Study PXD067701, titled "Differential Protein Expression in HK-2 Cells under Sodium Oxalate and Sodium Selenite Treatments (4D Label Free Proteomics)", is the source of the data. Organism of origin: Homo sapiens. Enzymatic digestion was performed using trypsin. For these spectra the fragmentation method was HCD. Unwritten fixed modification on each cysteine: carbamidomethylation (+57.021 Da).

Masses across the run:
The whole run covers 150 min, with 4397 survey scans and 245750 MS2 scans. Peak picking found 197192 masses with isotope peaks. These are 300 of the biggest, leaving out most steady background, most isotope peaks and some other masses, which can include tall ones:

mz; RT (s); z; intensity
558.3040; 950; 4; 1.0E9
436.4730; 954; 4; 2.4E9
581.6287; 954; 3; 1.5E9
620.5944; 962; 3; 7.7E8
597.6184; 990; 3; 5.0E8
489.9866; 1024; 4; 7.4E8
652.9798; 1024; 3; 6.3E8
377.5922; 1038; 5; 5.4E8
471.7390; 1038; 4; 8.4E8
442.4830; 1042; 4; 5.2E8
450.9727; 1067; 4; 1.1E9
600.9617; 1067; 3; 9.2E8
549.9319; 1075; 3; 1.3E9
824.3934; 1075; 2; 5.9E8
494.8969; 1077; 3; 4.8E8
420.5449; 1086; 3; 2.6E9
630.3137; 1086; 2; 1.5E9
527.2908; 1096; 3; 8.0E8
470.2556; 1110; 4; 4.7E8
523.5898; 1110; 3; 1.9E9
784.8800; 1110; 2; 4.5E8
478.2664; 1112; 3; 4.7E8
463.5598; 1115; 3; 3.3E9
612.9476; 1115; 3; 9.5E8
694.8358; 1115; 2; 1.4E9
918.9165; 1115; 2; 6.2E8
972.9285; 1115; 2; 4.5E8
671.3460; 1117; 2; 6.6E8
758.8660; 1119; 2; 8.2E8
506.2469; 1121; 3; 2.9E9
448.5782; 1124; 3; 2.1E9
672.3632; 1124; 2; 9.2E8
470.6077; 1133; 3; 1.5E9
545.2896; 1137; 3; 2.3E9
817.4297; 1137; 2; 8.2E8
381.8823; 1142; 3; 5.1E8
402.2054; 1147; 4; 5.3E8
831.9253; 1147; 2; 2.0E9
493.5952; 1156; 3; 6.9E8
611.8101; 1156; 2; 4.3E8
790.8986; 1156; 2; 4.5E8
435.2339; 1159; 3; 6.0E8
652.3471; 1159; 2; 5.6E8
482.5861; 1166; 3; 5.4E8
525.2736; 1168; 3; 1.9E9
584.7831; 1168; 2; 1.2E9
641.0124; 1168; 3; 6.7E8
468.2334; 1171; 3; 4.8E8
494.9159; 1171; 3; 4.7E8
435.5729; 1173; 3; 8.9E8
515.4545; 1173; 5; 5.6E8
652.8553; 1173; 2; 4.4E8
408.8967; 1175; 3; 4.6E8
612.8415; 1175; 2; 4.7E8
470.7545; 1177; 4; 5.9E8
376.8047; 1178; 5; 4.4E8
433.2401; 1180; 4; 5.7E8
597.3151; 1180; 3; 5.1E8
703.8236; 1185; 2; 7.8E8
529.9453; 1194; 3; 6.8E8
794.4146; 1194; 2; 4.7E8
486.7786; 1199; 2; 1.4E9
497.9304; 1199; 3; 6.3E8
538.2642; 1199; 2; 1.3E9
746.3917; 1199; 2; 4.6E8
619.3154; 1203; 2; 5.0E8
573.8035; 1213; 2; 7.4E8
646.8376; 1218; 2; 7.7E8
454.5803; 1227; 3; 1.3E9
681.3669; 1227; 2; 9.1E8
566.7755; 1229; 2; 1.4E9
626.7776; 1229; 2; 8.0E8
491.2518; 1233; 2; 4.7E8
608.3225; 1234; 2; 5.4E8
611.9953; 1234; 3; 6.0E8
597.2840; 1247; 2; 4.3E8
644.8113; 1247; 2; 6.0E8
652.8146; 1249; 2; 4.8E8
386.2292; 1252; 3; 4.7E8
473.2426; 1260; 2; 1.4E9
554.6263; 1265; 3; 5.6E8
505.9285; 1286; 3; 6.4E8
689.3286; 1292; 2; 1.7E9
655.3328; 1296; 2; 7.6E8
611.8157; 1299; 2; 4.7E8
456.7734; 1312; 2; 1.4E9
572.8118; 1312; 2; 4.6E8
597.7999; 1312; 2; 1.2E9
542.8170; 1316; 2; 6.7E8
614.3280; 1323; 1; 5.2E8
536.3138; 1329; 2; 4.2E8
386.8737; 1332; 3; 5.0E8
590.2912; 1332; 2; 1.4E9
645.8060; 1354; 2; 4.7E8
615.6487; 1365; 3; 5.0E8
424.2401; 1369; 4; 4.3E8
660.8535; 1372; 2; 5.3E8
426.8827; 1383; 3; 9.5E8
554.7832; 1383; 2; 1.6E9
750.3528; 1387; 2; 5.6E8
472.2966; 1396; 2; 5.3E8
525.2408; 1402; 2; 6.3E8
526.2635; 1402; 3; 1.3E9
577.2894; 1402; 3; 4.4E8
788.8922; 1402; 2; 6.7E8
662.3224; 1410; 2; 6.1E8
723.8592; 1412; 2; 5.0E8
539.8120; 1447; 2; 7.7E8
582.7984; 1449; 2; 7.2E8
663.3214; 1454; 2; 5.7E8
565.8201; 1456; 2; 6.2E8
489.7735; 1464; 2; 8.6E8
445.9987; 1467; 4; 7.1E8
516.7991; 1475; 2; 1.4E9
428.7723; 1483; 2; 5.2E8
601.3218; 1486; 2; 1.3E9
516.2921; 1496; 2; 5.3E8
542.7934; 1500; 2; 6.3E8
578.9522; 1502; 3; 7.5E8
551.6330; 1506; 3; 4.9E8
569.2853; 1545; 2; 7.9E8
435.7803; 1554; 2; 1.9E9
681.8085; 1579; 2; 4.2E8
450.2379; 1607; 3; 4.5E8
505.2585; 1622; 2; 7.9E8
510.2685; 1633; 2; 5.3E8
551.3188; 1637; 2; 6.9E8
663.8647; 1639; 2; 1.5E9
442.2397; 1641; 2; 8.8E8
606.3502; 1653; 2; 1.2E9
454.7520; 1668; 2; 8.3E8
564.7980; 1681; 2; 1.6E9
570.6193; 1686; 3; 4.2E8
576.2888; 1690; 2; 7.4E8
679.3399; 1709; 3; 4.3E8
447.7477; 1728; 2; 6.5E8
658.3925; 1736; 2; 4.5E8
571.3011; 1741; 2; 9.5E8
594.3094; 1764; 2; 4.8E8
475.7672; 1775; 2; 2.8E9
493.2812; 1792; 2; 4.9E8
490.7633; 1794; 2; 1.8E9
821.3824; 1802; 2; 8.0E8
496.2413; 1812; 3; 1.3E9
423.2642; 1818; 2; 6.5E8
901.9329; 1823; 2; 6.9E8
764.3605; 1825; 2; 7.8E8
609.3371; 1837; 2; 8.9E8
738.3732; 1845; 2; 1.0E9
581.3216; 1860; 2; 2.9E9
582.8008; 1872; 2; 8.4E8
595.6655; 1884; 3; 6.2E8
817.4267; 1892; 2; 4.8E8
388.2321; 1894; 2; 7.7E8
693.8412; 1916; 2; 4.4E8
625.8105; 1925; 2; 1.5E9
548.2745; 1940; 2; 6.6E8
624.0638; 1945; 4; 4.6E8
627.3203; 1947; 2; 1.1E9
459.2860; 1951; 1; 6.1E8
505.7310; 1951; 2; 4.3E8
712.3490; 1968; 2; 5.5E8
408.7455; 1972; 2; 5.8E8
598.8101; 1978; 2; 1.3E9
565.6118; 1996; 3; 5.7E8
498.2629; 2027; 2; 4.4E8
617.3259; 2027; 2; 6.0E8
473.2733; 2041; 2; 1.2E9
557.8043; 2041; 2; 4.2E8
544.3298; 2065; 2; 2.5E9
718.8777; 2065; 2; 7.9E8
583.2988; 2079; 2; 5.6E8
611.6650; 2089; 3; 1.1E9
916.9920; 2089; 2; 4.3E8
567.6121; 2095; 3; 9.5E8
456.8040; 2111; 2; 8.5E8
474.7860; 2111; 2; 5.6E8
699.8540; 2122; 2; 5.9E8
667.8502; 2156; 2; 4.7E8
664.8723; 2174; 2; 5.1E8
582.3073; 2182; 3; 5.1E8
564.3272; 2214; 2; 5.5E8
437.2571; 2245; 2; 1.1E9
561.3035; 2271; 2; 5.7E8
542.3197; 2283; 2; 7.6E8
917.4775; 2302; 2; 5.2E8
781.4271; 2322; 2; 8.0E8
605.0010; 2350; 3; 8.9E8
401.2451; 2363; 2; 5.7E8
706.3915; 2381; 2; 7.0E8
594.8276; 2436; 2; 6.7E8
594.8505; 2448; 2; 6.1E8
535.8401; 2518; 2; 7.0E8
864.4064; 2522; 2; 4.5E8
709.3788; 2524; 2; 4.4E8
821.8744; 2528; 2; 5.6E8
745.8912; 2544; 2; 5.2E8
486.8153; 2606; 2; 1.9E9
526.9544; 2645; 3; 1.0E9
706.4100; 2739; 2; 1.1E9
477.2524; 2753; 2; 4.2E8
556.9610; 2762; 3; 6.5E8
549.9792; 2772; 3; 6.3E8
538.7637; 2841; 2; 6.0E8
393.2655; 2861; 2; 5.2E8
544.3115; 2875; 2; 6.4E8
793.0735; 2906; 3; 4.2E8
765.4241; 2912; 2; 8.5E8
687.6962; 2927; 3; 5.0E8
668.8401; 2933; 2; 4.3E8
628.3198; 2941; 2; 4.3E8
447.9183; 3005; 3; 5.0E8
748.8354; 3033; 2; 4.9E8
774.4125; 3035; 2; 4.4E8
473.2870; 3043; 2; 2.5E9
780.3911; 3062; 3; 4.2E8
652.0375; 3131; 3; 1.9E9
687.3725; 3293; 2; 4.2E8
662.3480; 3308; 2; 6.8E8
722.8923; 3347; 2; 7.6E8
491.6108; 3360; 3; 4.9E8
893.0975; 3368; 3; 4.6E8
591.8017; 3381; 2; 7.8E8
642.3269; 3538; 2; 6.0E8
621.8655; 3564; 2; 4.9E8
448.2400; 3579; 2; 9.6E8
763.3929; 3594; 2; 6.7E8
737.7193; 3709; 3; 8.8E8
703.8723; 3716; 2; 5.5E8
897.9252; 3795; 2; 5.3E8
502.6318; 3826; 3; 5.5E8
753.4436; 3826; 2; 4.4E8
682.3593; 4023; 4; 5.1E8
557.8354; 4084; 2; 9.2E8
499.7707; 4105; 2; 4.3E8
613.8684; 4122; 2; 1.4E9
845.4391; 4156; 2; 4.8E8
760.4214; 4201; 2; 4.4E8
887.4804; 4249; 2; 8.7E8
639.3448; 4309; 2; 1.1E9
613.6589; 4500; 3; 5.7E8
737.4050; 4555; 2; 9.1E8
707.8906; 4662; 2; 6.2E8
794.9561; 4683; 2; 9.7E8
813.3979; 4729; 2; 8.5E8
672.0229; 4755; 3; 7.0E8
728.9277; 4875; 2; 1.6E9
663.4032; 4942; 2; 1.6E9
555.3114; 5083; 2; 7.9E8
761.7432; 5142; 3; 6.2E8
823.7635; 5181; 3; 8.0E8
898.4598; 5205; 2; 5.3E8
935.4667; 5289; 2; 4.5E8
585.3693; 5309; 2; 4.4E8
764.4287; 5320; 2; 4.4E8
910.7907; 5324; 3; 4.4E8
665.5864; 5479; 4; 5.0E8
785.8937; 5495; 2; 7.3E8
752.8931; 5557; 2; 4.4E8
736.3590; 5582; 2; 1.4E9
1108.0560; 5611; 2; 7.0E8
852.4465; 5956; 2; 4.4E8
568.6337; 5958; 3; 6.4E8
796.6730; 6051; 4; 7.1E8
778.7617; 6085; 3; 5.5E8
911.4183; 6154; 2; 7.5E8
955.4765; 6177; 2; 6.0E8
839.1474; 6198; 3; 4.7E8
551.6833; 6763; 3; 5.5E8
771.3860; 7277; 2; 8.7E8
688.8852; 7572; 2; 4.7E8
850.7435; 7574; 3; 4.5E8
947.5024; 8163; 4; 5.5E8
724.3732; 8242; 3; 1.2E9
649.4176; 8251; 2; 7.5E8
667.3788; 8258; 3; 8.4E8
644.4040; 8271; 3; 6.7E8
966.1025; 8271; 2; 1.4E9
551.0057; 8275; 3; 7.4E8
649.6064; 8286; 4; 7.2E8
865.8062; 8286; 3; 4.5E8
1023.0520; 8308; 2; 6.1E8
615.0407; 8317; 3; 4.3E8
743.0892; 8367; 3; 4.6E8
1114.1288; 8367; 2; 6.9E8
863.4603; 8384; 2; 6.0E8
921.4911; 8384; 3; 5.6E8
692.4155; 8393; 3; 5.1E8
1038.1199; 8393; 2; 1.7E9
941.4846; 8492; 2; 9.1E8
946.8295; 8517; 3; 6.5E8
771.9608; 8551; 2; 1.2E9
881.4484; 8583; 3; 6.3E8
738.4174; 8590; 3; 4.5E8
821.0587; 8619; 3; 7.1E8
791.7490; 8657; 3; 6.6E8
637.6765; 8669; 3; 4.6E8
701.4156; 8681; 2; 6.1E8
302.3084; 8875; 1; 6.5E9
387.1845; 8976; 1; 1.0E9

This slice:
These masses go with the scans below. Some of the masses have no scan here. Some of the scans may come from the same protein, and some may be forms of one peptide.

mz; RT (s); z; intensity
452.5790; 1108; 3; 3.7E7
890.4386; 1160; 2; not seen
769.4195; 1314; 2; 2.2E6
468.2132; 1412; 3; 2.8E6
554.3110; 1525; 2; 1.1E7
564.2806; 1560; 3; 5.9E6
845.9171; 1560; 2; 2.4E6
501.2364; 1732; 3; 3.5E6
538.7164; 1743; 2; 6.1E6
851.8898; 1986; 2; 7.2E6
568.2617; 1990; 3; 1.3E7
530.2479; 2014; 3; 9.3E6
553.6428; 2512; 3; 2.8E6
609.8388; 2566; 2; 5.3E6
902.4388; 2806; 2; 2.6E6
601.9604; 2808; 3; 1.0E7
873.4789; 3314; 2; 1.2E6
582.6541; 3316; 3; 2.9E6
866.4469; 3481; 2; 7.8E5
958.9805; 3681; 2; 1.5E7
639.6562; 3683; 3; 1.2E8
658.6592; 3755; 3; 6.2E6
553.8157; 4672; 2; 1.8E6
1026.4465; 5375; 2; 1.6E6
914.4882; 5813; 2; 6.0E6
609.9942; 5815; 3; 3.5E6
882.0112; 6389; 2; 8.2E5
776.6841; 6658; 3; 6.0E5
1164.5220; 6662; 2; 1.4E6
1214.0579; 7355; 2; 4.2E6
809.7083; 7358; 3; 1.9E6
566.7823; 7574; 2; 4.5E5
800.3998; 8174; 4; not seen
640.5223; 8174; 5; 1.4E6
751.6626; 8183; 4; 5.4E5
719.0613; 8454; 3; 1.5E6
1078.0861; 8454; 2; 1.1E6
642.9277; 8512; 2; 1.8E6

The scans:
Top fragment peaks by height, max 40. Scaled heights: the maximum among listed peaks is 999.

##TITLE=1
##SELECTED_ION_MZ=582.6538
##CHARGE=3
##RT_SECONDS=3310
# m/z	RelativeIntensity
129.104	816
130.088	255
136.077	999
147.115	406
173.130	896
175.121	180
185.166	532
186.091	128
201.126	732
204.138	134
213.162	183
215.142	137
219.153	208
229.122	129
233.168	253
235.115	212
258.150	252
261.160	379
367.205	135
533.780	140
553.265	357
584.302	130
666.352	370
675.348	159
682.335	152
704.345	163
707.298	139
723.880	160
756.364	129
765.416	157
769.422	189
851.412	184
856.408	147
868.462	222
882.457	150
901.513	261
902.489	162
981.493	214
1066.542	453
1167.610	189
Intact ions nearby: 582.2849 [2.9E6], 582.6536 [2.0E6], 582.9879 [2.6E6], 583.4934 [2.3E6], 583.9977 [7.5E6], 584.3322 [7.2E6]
Leading candidate: SLVPHNYGLVLYENK
Estimated probability: 99%
Peak identities: y1-18 (129.10); y1-17 (130.09); imm Y (136.08); y1 (147.12); a2 (173.13); int(LV-28) (185.17); b2 (201.13); int(LV) (213.16); y2 (261.16); y4 (553.27); y5 (666.35); y11^2 (675.35); int(PHNYGL) (682.34); y12^2 (723.88); y6 (765.42); b8-17 (851.41)

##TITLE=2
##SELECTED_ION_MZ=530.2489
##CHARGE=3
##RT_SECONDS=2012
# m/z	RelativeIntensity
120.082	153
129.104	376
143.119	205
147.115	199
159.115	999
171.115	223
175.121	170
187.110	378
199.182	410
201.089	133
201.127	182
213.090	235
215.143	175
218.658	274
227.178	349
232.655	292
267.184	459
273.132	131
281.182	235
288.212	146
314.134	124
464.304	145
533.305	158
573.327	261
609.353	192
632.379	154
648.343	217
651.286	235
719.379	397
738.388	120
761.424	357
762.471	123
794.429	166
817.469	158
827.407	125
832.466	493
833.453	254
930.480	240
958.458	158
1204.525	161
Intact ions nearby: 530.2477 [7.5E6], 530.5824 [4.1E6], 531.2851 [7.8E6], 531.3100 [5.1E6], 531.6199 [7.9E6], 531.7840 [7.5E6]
Leading candidate: SVTPDMMEEMYKK
Estimated probability: 85%
Peak identities: y1-18 (129.10); y1 (147.12); a2 (159.12); b2 (187.11); y10^2 (651.29); y6 (827.41); y9 (1204.53)

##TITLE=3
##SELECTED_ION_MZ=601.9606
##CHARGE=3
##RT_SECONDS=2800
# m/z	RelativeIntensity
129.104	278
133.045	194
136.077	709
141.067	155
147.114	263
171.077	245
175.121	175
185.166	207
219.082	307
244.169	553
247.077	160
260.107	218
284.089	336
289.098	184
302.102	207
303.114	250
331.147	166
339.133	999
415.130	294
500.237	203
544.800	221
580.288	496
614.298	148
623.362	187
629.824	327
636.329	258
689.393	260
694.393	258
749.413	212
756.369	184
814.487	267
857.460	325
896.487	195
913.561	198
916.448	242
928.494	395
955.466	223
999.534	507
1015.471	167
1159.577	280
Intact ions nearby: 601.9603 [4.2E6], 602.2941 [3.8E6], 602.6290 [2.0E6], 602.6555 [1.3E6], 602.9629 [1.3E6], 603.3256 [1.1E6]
Leading candidate: EGDMIVCAAYAHELPK
Estimated probability: 99%
Peak identities: y1-18 (129.10); imm C(cam) (133.05); imm Y (136.08); y1 (147.11); int(DM-28) (219.08); y2 (244.17); int(DM) (247.08); int(VC) (260.11); b3-18 (284.09); b3 (302.10); int(CAA) (303.11); int(VCA) (331.15); b4-18 (415.13); y10^2 (580.29); y5 (623.36); y11^2 (629.82); y6 (694.39); y7 (857.46); y8 (928.49); y9 (999.53); y10 (1159.58)

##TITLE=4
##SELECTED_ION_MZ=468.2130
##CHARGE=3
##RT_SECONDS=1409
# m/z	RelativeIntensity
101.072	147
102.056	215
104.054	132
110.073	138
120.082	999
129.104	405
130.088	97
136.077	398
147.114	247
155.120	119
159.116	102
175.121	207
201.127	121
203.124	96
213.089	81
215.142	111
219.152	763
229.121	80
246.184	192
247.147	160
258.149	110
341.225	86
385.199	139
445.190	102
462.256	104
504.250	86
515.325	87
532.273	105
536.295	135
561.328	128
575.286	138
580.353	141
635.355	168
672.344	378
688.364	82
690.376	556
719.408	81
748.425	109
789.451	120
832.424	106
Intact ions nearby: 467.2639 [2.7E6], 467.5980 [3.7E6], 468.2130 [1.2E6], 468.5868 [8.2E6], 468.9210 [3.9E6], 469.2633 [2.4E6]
Leading candidate: TPDMMEEMYKK
Estimated probability: 45%
Peak identities: imm E (102.06); imm M (104.05); y1-18 (129.10); y1-17 (130.09); imm Y (136.08); y1 (147.11)

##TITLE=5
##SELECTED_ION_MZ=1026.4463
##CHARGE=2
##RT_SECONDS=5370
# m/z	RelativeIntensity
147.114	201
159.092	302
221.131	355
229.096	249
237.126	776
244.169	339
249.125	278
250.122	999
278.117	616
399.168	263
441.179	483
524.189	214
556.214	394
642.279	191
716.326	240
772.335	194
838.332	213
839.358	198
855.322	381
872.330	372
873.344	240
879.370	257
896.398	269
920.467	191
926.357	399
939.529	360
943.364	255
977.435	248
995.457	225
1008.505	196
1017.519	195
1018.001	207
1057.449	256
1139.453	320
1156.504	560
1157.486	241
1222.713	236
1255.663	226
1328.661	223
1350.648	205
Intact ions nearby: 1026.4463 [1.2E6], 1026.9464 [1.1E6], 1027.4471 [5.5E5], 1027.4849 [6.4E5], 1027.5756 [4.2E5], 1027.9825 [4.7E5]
Leading candidate: NYYDMNAANVGWNNSTFA
Estimated probability: 99%
Peak identities: imm W (159.09); int(TF-28) (221.13); int(NN) (229.10); y2 (237.13); int(TF) (249.13); a2 (250.12); b2 (278.12); b3 (441.18); b4 (556.21); y7 (839.36); b7 (872.33); y8-17 (879.37); y8 (896.40); b8-17 (926.36); b8 (943.36); y9-18 (977.44); y9 (995.46); b10-17 (1139.45)

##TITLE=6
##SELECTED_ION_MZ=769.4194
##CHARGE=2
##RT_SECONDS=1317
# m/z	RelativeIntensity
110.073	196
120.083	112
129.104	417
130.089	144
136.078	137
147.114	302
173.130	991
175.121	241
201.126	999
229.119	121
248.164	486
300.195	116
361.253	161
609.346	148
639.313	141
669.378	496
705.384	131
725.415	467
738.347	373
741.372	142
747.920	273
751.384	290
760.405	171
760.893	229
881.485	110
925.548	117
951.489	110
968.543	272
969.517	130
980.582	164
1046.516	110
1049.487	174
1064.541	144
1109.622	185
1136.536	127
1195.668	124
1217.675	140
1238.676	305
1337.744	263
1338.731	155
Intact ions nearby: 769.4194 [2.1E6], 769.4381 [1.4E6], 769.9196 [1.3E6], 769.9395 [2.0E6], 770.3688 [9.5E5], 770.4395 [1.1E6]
Leading candidate: none found

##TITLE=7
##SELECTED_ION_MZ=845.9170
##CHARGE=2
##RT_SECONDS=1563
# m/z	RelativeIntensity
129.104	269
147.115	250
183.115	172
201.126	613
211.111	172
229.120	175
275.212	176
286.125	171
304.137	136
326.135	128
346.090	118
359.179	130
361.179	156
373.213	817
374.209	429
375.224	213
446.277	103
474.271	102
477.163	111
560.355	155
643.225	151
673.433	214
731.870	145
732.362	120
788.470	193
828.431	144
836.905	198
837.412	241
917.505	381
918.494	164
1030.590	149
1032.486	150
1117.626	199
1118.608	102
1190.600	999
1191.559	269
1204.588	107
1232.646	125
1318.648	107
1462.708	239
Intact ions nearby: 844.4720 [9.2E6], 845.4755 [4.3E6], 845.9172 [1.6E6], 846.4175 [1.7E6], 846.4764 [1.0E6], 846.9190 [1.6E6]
Leading candidate: EVDDDSIEDLGEVKK
Estimated probability: 99%
Peak identities: y1-18 (129.10); y1 (147.12); a2 (201.13); b2-18 (211.11); b2 (229.12); y2 (275.21); b3-18 (326.14); int(DDD) (346.09); b6-18 (643.23); y6 (673.43); precursor-18^2 (836.91); precursor-18^2 iso1 (837.41); y8 (917.51); y9 (1030.59); y10 (1117.63); y11 (1232.65); y13 (1462.71)

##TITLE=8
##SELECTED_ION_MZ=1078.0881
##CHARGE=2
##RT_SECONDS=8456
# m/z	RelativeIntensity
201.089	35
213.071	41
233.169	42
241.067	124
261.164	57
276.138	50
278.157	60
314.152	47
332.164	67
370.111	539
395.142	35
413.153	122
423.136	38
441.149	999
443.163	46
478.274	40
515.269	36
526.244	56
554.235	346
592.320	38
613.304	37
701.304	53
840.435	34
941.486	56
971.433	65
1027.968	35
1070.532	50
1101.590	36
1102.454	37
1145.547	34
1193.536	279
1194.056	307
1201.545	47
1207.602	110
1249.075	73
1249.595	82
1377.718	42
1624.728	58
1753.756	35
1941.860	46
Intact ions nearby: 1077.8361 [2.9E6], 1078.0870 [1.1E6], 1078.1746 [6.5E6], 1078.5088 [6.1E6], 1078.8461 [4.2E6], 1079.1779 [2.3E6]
Leading candidate: FILVENTYEEVVLQTVMK
Estimated probability: 60%
Peak identities: a2 (233.17); b2 (261.16); y2 (278.16); y4 (478.27)

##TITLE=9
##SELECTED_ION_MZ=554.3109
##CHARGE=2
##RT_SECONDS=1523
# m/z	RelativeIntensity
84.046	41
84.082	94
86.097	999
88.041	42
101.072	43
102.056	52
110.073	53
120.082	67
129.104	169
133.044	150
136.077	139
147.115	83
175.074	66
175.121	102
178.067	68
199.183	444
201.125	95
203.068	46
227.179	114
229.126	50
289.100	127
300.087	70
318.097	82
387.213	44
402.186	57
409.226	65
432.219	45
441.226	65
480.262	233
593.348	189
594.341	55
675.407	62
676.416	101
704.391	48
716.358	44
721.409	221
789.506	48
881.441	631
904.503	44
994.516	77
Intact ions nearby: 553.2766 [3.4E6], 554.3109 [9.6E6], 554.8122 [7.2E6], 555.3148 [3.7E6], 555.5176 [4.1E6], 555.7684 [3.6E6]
Leading candidate: IICQIAYAR
Estimated probability: 99%
Peak identities: imm Q-17 (84.05); imm L/I (86.10); imm Q (101.07); imm C(cam) (133.04); imm Y (136.08); y1 (175.12); a2 (199.18); b2 (227.18); int(CQ) (289.10); b3 (387.21); int(ICQ) (402.19); y3 (409.23); y7^2 (441.23); y4 (480.26); y5 (593.35); y6 (721.41); y7 (881.44)

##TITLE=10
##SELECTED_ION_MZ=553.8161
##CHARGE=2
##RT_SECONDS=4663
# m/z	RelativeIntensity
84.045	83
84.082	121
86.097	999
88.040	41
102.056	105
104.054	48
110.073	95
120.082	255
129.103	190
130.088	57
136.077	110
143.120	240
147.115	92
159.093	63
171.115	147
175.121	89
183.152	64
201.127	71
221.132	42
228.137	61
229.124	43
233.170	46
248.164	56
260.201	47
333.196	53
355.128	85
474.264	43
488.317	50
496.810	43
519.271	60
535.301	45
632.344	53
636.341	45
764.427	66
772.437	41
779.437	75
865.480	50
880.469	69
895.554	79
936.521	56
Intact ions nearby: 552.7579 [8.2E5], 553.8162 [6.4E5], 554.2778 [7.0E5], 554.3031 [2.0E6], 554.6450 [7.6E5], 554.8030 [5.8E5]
Leading candidate: GLATFEIDLK
Estimated probability: 99%
Peak identities: imm E-18 (84.05); imm K-17 (84.08); imm L/I (86.10); imm D (88.04); imm E (102.06); imm F (120.08); y1-18 (129.10); y1-17 (130.09); a2 (143.12); y1 (147.12); b2 (171.12); int(ID-28) (201.13); int(ID) (229.12); y2 (260.20); y4 (488.32); y6 (764.43); y7 (865.48); y8 (936.52)

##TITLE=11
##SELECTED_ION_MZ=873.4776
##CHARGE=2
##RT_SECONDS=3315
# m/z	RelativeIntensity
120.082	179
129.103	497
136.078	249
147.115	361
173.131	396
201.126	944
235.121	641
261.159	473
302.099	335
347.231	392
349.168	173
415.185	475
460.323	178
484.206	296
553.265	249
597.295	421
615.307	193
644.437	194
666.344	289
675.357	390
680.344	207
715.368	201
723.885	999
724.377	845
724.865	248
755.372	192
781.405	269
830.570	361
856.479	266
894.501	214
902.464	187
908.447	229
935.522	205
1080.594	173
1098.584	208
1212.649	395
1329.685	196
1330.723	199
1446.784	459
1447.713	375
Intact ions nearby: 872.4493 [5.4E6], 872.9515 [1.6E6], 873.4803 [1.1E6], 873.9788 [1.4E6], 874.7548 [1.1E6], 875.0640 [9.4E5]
Same neutral mass as scan 1, at another charge and at about the same time. Shared peaks include scan 1's b2, y1, y2, y4, y5, y11^2 and y12^2.
Leading candidate: SLVPHNYGLVLYENK
Estimated probability: 99%
Peak identities: y1-18 (129.10); imm Y (136.08); y1 (147.12); a2 (173.13); b2 (201.13); int(PH) (235.12); y2 (261.16); int(PHN) (349.17); y4 (553.27); y5 (666.34); y11^2 (675.36); y12-17^2 (715.37); y12^2 (723.89); y8 (935.52); b10 (1080.59); y9 (1098.58); y10 (1212.65)

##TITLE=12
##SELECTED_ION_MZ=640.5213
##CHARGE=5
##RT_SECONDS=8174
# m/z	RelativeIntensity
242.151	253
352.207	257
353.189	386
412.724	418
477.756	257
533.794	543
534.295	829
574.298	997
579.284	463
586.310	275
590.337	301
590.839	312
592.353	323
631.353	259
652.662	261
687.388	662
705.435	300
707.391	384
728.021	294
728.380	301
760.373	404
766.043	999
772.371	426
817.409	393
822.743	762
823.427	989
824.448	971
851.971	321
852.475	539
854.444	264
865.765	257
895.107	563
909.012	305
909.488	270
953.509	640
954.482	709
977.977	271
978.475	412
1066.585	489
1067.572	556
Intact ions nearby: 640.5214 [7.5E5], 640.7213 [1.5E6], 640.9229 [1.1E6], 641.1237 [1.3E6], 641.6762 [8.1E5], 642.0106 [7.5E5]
Leading candidate: QIGAFSEGINNLTHMLKEDDMFKDFAAR
Estimated probability: 90%
Peak identities: b2 (242.15); b4-18 (352.21); b4-17 (353.19); y5 (579.28); b6-18 (586.31); y6 (707.39); y18^3 (728.02); y19^3 (766.04); b8-18 (772.37); y21^3 (822.74); y7 (854.44); y22^3 (865.77); y16^2 (977.98); y16^2 iso1 (978.48)

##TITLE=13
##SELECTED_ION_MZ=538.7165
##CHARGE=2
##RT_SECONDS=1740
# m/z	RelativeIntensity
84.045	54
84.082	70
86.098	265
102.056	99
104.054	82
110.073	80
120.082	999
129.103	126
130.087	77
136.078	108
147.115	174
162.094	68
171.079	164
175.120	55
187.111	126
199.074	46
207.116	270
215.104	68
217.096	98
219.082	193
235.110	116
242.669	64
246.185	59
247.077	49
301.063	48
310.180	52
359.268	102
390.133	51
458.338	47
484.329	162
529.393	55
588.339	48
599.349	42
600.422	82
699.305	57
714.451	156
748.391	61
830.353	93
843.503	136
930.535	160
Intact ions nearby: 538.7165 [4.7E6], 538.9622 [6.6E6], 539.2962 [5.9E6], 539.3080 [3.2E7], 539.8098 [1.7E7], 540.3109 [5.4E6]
Leading candidate: DMMEEMYK
Estimated probability: 75%
Peak identities: imm E-18 (84.05); imm K-17 (84.08); imm E (102.06); imm M (104.05); y1-18 (129.10); y1-17 (130.09); imm Y (136.08); y1 (147.12); a2 (219.08); b2 (247.08); y2 (310.18); y5 (699.31); y6 (830.35)

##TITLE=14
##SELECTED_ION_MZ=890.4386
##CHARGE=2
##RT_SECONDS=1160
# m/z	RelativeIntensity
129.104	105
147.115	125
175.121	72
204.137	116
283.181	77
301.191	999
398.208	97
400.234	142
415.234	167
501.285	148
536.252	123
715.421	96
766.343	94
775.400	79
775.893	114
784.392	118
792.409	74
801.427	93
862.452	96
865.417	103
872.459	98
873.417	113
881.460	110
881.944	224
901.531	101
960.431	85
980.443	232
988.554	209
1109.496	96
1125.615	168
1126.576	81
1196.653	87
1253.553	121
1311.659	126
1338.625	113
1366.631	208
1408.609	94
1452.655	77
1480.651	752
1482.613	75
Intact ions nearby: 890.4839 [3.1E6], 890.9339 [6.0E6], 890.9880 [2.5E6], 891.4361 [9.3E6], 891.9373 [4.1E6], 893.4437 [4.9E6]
Leading candidate: VIWAYHHEDAGEAGPK
Estimated probability: 60%
Peak identities: y1-18 (129.10); y1 (147.12); y3 (301.19); b12 (1408.61)

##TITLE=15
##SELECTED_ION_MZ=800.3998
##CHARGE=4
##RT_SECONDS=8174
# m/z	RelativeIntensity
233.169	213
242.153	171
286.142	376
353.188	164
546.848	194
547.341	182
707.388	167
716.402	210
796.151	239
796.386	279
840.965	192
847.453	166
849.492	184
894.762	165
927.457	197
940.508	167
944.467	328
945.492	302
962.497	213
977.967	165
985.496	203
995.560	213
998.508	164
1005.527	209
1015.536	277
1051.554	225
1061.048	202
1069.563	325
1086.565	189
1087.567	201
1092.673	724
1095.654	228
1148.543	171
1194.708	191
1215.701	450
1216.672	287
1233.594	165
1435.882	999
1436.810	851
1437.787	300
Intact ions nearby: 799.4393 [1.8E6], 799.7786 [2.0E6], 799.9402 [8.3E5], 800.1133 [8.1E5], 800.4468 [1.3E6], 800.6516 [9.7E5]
Same neutral mass as scan 12, in a different charge state and at about the same time. Shared peaks include scan 12's b2, y6 and y16^2.
Leading candidate: QIGAFSEGINNLTHMLKEDDMFKDFAAR
Estimated probability: 90%
Peak identities: b2 (242.15); b4-17 (353.19); y6 (707.39); y23^3 (894.76); y16^2 (977.97); y8 (985.50); y19^2 (1148.54); y21^2 (1233.59)

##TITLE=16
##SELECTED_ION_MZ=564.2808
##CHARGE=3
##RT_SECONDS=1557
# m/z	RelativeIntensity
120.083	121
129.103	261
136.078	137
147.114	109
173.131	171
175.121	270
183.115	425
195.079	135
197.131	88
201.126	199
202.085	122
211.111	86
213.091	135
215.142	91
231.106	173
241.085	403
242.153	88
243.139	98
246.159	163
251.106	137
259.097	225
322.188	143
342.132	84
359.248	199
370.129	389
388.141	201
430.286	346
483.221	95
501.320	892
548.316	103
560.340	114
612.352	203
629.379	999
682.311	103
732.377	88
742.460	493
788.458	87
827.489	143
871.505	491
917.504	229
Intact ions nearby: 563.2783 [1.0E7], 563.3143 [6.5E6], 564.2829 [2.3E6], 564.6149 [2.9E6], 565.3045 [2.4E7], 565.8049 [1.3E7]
Leading candidate: EVDDDSIEDLGEVKK
Estimated probability: 80%
Peak identities: y1-18 (129.10); y1 (147.11); a2 (201.13); b2-18 (211.11); y5 (560.34); y7 (788.46); y8 (917.50)

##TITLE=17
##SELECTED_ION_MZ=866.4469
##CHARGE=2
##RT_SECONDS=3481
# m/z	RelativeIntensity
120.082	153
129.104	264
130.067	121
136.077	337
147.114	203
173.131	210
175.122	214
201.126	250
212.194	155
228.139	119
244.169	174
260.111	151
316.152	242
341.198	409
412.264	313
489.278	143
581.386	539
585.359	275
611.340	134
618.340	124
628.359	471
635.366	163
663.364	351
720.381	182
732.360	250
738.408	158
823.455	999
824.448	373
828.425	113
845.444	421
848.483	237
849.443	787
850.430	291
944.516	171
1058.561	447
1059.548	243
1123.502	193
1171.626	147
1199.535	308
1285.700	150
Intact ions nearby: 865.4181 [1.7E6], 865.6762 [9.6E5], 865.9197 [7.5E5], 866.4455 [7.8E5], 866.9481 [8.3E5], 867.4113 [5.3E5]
Leading candidate: VTDMNLNVINEGGIDK
Estimated probability: 99%
Peak identities: y1-18 (129.10); y1 (147.11); a2 (173.13); b2 (201.13); int(GGI) (228.14); b3 (316.15); y5 (489.28); y7 (732.36); y8-17 (828.43); y8 (845.44); y9 (944.52); y10 (1058.56); y11 (1171.63); y12 (1285.70)

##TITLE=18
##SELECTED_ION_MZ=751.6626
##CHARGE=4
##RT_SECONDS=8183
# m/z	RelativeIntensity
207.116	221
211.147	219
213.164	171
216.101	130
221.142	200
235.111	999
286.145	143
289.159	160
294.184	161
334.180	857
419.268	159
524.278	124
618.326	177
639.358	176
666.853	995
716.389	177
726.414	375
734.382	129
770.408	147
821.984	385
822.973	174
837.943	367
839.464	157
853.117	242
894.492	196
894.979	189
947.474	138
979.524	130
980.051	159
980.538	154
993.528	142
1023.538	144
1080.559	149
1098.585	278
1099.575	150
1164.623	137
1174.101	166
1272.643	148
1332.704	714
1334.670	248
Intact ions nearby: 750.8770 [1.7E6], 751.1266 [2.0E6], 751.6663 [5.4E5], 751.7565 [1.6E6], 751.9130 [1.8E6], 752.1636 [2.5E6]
Leading candidate: YAVIPLSTNSGLIGWVPHCDTLHALIR
Estimated probability: 90%
Peak identities: a2 (207.12); int(IP) (211.15); int(VI) (213.16); int(TN) (216.10); b2 (235.11); b3 (334.18); y10^2 (618.33); y11^2 (666.85); y12^2 (716.39); y14^2 (837.94); y9 (1098.59); y11 (1332.70)

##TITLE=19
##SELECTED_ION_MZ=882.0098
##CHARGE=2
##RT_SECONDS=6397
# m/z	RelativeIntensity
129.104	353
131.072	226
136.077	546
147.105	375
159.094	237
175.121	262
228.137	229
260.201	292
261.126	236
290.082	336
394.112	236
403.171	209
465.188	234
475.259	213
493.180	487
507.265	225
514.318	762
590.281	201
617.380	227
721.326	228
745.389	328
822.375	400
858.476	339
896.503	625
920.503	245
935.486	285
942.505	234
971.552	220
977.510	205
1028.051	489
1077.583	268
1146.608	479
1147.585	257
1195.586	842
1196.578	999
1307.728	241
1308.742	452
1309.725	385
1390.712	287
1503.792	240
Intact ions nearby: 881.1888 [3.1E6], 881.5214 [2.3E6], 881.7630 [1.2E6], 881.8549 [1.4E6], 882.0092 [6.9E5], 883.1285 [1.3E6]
Leading candidate: EIYRPVTTWPFIIK
Estimated probability: 60%
Peak identities: y1-18 (129.10); imm Y (136.08); imm W (159.09); y2 (260.20); b8-18 (942.51); b9 (1146.61); b11 (1390.71); b12 (1503.79)

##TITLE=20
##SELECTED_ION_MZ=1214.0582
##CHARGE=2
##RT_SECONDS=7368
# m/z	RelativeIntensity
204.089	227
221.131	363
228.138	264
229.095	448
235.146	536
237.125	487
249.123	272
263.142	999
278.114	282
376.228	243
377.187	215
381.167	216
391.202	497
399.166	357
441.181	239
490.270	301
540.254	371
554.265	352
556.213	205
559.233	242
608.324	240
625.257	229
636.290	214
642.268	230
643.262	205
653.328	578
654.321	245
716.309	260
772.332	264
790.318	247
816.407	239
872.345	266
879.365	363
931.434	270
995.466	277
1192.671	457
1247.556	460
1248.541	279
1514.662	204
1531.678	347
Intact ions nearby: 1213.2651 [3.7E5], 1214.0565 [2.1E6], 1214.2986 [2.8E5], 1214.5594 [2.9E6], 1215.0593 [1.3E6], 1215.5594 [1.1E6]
Compared with scan 5, this peptide measures about 375.22 Da heavier. Shared peaks include that scan's y2 and y9. Moved by the same mass: that scan's b2 to 653.33 (b5 here), b3 to 816.41 (b6 here), b4 to 931.43 (b7 here), b7 to 1247.56 (b10 here).
Leading candidate: VYINYYDMNAANVGWNNSTFA
Estimated probability: 99%
Peak identities: int(IN) (228.14); int(NN) (229.10); a2 (235.15); y2 (237.13); b2 (263.14); int(NY) (278.11); b3 (376.23); int(YIN) (391.20); int(NYY) (441.18); b4 (490.27); int(YINY) (554.27); int(NYYD) (556.21); b5 (653.33); b6 (816.41); y8-17 (879.37); b7 (931.43); y9 (995.47); b10 (1247.56); b13-17 (1514.66); b13 (1531.68)

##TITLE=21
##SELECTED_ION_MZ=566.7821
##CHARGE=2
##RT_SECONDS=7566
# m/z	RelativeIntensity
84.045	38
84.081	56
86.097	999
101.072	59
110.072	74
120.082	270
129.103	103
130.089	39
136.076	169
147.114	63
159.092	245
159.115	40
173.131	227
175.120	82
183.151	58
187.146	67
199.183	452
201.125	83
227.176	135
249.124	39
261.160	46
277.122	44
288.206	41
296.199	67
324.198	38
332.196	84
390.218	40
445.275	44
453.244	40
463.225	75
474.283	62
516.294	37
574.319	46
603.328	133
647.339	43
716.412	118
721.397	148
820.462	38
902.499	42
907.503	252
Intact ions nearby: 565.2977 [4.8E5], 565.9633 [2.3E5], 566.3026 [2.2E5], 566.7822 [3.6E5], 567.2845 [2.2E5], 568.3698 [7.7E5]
Leading candidate: DDWLEWLR
Estimated probability: 95%
Peak identities: imm E-18 (84.05); imm L/I (86.10); imm W (159.09); y1 (175.12); y2 (288.21); y3 (474.28); y4 (603.33); y5 (716.41); y6 (902.50)

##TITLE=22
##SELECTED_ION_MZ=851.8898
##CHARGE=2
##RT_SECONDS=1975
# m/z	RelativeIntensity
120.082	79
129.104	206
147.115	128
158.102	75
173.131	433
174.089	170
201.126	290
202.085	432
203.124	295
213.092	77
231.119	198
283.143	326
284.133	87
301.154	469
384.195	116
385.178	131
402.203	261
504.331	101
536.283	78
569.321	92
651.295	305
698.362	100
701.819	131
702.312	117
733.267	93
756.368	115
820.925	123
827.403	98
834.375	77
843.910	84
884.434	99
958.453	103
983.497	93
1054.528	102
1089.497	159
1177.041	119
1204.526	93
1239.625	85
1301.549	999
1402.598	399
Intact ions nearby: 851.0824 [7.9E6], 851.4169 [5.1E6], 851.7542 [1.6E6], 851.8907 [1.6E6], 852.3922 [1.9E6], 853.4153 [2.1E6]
Relative to scan 2, the neutral mass is about 114.04 Da heavier. Shared peaks include that scan's y1, y6, y9 and y10^2. Moved by the same mass: that scan's b2 to 301.15 (b3 here).
Leading candidate: NSVTPDMMEEMYKK
Estimated probability: 99%
Peak identities: y1-18 (129.10); y1 (147.12); int(VT-28) (173.13); a2 (174.09); int(VT) (201.13); b2 (202.09); int(PD) (213.09); b3-18 (283.14); b3-17 (284.13); b3 (301.15); b4-18 (384.20); b4-17 (385.18); b4 (402.20); y4 (569.32); y10^2 (651.30); y5 (698.36); y11^2 (701.82); y6 (827.40); y7 (958.45); y8 (1089.50); y9 (1204.53); y10 (1301.55); y11 (1402.60)

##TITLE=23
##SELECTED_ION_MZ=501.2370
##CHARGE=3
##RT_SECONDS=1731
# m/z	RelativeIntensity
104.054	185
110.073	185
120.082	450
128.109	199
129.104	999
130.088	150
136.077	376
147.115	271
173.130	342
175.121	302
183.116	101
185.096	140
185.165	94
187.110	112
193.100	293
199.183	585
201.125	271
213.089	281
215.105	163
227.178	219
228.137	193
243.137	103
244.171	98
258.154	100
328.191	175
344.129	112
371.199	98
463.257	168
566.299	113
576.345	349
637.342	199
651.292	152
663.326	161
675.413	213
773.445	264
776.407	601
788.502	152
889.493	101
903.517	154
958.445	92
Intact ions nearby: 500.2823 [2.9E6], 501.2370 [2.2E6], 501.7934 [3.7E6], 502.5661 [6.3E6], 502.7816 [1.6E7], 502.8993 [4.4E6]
Leading candidate: VTPDMMEEMYKK
Estimated probability: 45%
Peak identities: imm M (104.05); y1-18 (129.10); y1-17 (130.09); imm Y (136.08); y1 (147.12); a2 (173.13); b2-18 (183.12); b2 (201.13); int(PDM) (344.13); y10^2 (651.29); y7 (958.45)

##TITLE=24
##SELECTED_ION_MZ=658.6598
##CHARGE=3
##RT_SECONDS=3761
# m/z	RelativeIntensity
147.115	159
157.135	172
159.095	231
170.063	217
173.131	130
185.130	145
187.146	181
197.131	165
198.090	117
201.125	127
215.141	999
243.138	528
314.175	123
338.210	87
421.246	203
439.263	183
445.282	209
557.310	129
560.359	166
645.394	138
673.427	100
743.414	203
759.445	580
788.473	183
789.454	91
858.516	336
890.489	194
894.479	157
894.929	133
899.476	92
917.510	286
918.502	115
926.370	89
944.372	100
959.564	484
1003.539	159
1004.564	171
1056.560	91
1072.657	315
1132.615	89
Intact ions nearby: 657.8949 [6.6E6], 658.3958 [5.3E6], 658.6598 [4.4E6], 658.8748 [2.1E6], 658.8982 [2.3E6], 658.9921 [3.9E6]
Against scan 7, this peptide measures about 283.14 Da heavier. The peaks in common include scan 7's y1, y6 and y8.
Leading candidate: WPEVDDDSIEDLGEVKK
Estimated probability: 90%
Peak identities: y1 (147.12); y6 (673.43); y8-18 (899.48); y8 (917.51); b8-18 (926.37); b8 (944.37)

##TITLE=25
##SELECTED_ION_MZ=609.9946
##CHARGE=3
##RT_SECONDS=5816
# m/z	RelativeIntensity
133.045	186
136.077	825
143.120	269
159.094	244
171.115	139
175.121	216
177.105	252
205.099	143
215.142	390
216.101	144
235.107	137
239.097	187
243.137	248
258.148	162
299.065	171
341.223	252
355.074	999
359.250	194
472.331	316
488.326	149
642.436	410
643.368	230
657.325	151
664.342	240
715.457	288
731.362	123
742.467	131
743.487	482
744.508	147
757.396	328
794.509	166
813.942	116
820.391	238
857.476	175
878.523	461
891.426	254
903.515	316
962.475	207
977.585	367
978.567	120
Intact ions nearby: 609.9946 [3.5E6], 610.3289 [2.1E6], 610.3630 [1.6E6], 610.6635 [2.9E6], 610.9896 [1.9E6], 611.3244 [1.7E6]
Leading candidate: GLTNYAAAYCTGLLLAR
Estimated probability: 90%
Peak identities: imm C(cam) (133.05); imm Y (136.08); a2 (143.12); b2 (171.12); y1 (175.12); y4 (472.33); y6 (642.44); y7 (743.49); y8 (903.52)

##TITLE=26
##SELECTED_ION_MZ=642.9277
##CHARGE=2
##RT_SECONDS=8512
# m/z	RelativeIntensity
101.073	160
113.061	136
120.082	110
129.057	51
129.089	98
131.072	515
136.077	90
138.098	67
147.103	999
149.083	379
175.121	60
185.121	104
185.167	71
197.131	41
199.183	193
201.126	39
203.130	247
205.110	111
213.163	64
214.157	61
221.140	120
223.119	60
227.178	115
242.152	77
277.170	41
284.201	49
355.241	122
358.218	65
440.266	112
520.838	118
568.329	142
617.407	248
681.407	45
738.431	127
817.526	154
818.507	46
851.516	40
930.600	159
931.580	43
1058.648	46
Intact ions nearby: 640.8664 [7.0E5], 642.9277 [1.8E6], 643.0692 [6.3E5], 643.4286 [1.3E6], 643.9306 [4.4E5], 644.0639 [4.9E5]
Leading candidate: LLQISIPFLLK
Estimated probability: 60%
Peak identities: imm Q (101.07); imm F (120.08); a2 (199.18); b2 (227.18); b3 (355.24); int(IPF) (358.22); y9-18^2 (520.84); y5 (617.41); y7 (817.53); y8 (930.60); y9 (1058.65)

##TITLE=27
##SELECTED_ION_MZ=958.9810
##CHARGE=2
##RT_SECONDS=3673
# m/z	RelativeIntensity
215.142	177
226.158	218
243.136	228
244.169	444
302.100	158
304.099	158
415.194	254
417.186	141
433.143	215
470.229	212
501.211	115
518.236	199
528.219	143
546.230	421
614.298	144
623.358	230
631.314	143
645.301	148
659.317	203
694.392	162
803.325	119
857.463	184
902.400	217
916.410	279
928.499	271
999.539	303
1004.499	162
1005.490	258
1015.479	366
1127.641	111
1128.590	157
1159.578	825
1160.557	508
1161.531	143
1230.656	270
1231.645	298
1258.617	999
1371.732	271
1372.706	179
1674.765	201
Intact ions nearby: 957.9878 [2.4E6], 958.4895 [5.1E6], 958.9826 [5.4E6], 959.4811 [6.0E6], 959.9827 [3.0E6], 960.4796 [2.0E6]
Compared with scan 3, the neutral mass is about 113.09 Da heavier. The peaks in common include that scan's y2, y5, y6, y7, y8, y9 and y10. Shifted by that mass: that scan's b3 to 415.19 (b4 here).
Leading candidate: IEGDMIVCAAYAHELPK
Estimated probability: 99%
Peak identities: a2 (215.14); y2-18 (226.16); b2 (243.14); y2 (244.17); int(EGD) (302.10); int(GDM) (304.10); b4 (415.19); int(GDMI) (417.19); int(EGDM) (433.14); a5 (518.24); b5-18 (528.22); b5 (546.23); y5 (623.36); b6 (659.32); y6 (694.39); y7 (857.46); y8 (928.50); y9 (999.54); y10 (1159.58); y12 (1371.73)

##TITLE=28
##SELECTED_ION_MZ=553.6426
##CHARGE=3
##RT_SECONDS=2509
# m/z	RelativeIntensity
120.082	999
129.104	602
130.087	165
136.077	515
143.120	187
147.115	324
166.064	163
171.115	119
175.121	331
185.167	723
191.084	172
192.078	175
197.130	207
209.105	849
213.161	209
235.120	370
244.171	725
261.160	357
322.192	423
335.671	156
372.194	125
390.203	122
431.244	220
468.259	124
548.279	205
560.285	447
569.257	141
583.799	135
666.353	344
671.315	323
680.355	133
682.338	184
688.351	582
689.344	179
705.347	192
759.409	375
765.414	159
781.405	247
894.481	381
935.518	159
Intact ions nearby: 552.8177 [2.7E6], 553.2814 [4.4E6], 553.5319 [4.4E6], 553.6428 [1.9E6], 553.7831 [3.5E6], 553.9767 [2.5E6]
Against scan 1, the neutral mass is about 87.03 Da lighter. Recurring here: scan 1's y1, y2, y5 and y6.
Leading candidate: LVPHNYGLVLYENK
Estimated probability: 99%
Peak identities: y1-18 (129.10); y1-17 (130.09); imm Y (136.08); y1 (147.12); a2 (185.17); b2 (213.16); y2 (261.16); y3-18 (372.19); y3 (390.20); y7-17^2 (431.24); y8^2 (468.26); y5 (666.35); int(PHNYGL) (682.34); y6 (765.41); b7 (781.41); b8 (894.48); y8 (935.52)

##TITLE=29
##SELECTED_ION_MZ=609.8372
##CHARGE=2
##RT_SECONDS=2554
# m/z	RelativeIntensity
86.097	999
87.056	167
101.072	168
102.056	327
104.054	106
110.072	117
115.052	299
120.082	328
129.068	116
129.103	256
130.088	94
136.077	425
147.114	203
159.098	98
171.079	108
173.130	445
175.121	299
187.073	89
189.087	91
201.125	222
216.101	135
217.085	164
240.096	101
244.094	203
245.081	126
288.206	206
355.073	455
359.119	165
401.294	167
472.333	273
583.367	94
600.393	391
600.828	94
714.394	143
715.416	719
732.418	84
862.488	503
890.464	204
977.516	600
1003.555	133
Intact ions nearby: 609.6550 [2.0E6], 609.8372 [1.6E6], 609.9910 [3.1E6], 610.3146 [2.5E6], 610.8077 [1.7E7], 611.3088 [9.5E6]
Leading candidate: QSLSAAIAAMQK
Estimated probability: 40%
Peak identities: imm L/I (86.10); a1 (101.07); imm M (104.05); y1-18 (129.10); y1-17 (130.09); y1 (147.11); b2 (216.10); precursor-18^2 (600.83); y7 (732.42); y10 (1003.56)

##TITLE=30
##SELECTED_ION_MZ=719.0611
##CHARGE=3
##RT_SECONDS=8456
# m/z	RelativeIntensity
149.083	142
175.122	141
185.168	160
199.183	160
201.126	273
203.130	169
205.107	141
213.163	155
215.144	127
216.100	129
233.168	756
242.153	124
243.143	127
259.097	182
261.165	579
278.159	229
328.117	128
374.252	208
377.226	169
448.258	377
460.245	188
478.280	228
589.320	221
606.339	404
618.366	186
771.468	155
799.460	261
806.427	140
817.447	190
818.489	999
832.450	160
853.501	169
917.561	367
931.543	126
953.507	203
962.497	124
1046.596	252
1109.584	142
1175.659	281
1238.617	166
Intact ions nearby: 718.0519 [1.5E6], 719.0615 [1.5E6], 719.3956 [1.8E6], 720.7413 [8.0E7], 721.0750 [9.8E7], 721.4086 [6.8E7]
Leading candidate: FILVENTYEEVVLQTVMK
Estimated probability: 90%
Peak identities: int(LV-28) (185.17); int(TV) (201.13); int(LV) (213.16); int(NT) (216.10); a2 (233.17); int(LQ) (242.15); int(EE) (259.10); b2 (261.17); y2 (278.16); b3 (374.25); y3 (377.23); y4 (478.28); y5-17 (589.32); y5 (606.34); b7-18 (799.46); b7 (817.45); y7 (818.49); y8 (917.56); b8-18 (962.50); y9 (1046.60); b9 (1109.58); y10 (1175.66); b10 (1238.62)

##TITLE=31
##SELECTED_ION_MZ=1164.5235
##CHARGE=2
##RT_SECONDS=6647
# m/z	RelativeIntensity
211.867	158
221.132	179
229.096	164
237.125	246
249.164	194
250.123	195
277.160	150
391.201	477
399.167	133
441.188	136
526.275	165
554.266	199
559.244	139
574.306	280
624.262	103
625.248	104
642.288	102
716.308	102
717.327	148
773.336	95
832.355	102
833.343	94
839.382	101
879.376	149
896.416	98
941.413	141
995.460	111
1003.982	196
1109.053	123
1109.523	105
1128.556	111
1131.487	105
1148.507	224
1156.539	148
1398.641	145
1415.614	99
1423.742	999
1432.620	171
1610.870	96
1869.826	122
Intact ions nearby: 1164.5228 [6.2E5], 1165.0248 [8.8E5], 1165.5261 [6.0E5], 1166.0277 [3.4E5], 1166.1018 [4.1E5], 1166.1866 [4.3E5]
Compared with scan 20, the neutral mass is about 99.07 Da lighter. The peaks in common include that scan's y2 and y9. Moved by the same mass: that scan's b3 to 277.16 (b2 here), b4 to 391.20 (b3 here), b5 to 554.27 (b4 here), b6 to 717.33 (b5 here), b7 to 832.36 (b6 here).
Leading candidate: YINYYDMNAANVGWNNSTFA
Estimated probability: 99%
Peak identities: y2 (237.13); a2 (249.16); b2 (277.16); b3 (391.20); b4 (554.27); b5 (717.33); b6 (832.36); y7 (839.38); y8-17 (879.38); y9 (995.46); y10 (1109.52); b12-17 (1415.61); b12 (1432.62)

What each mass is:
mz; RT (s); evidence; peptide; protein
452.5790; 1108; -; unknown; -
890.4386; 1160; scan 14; VIWAYHHEDAGEAGPK (uncertain); MOXD1, if the peptide is right
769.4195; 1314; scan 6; unknown; -
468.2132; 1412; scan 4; TPDMMEEMYKK (only a guess); RPL5, if the peptide is right
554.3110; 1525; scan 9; IICQIAYAR; RPL5
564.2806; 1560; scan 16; EVDDDSIEDLGEVKK (uncertain); DENR, if the peptide is right
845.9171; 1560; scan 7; EVDDDSIEDLGEVKK; DENR
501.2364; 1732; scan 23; VTPDMMEEMYKK (only a guess); RPL5, if the peptide is right
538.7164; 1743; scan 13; DMMEEMYK (uncertain); RPL5, if the peptide is right
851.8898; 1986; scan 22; NSVTPDMMEEMYKK; RPL5
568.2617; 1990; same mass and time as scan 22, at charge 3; NSVTPDMMEEMYKK; RPL5
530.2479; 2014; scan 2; SVTPDMMEEMYKK; RPL5
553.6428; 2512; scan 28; LVPHNYGLVLYENK; NIBAN2
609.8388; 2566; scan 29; QSLSAAIAAMQK (only a guess); MMP14, if the peptide is right
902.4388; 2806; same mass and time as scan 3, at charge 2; EGDMIVCAAYAHELPK; RPL5
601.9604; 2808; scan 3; EGDMIVCAAYAHELPK; RPL5
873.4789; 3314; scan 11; SLVPHNYGLVLYENK; NIBAN2
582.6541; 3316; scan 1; SLVPHNYGLVLYENK; NIBAN2
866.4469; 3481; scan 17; VTDMNLNVINEGGIDK; NIBAN2
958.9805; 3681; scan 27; IEGDMIVCAAYAHELPK; RPL5
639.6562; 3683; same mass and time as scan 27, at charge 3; IEGDMIVCAAYAHELPK; RPL5
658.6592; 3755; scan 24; WPEVDDDSIEDLGEVKK; DENR
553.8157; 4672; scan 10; GLATFEIDLK; DENR
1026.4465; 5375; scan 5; NYYDMNAANVGWNNSTFA; MIF
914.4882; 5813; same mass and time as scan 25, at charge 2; GLTNYAAAYCTGLLLAR; RPL5
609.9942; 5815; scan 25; GLTNYAAAYCTGLLLAR; RPL5
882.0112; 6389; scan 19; EIYRPVTTWPFIIK (uncertain); MOXD1, if the peptide is right
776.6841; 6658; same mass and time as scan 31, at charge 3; YINYYDMNAANVGWNNSTFA; MIF
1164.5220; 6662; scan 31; YINYYDMNAANVGWNNSTFA; MIF
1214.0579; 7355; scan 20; VYINYYDMNAANVGWNNSTFA; MIF
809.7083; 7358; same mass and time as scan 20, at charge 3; VYINYYDMNAANVGWNNSTFA; MIF
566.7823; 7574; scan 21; DDWLEWLR; MTOR
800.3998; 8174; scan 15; QIGAFSEGINNLTHMLKEDDMFKDFAAR; PPFIBP1
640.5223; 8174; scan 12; QIGAFSEGINNLTHMLKEDDMFKDFAAR; PPFIBP1
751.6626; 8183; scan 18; YAVIPLSTNSGLIGWVPHCDTLHALIR; MTOR
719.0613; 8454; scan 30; FILVENTYEEVVLQTVMK; NIBAN2
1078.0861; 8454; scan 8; FILVENTYEEVVLQTVMK (uncertain); NIBAN2, if the peptide is right
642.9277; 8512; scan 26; LLQISIPFLLK (uncertain); NIBAN2, if the peptide is right

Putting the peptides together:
- Scans 1, 11, 17, 28 and 30: 4 peptides of Protein Niban 2 (NIBAN2, Q96TA1). These scans cover residues 90-104, 369-384 and 530-547 of its 746 residues. Scans 8 and 26 may belong here too.
- Scans 2, 3, 9, 22, 25 and 27: 6 peptides of Large ribosomal subunit protein uL18 (RPL5, P46777). These scans cover residues 60-85, 91-107 and 229-242 of its 297 residues. Scans 4, 13 and 23 may belong here too.
- Scans 5, 20 and 31: 3 peptides of Macrophage migration inhibitory factor (MIF, P14174). These scans cover residues 95-115 of its 115 residues.
- Scans 7, 10 and 24: 3 peptides of Density-regulated protein (DENR, O43583). These scans cover residues 133-142 and 182-198 of its 198 residues. Scan 16 may belong here too.
- Scans 18 and 21: 2 peptides of Serine/threonine-protein kinase mTOR (MTOR, P42345). These scans cover residues 1278-1285 and 2225-2251 of its 2549 residues.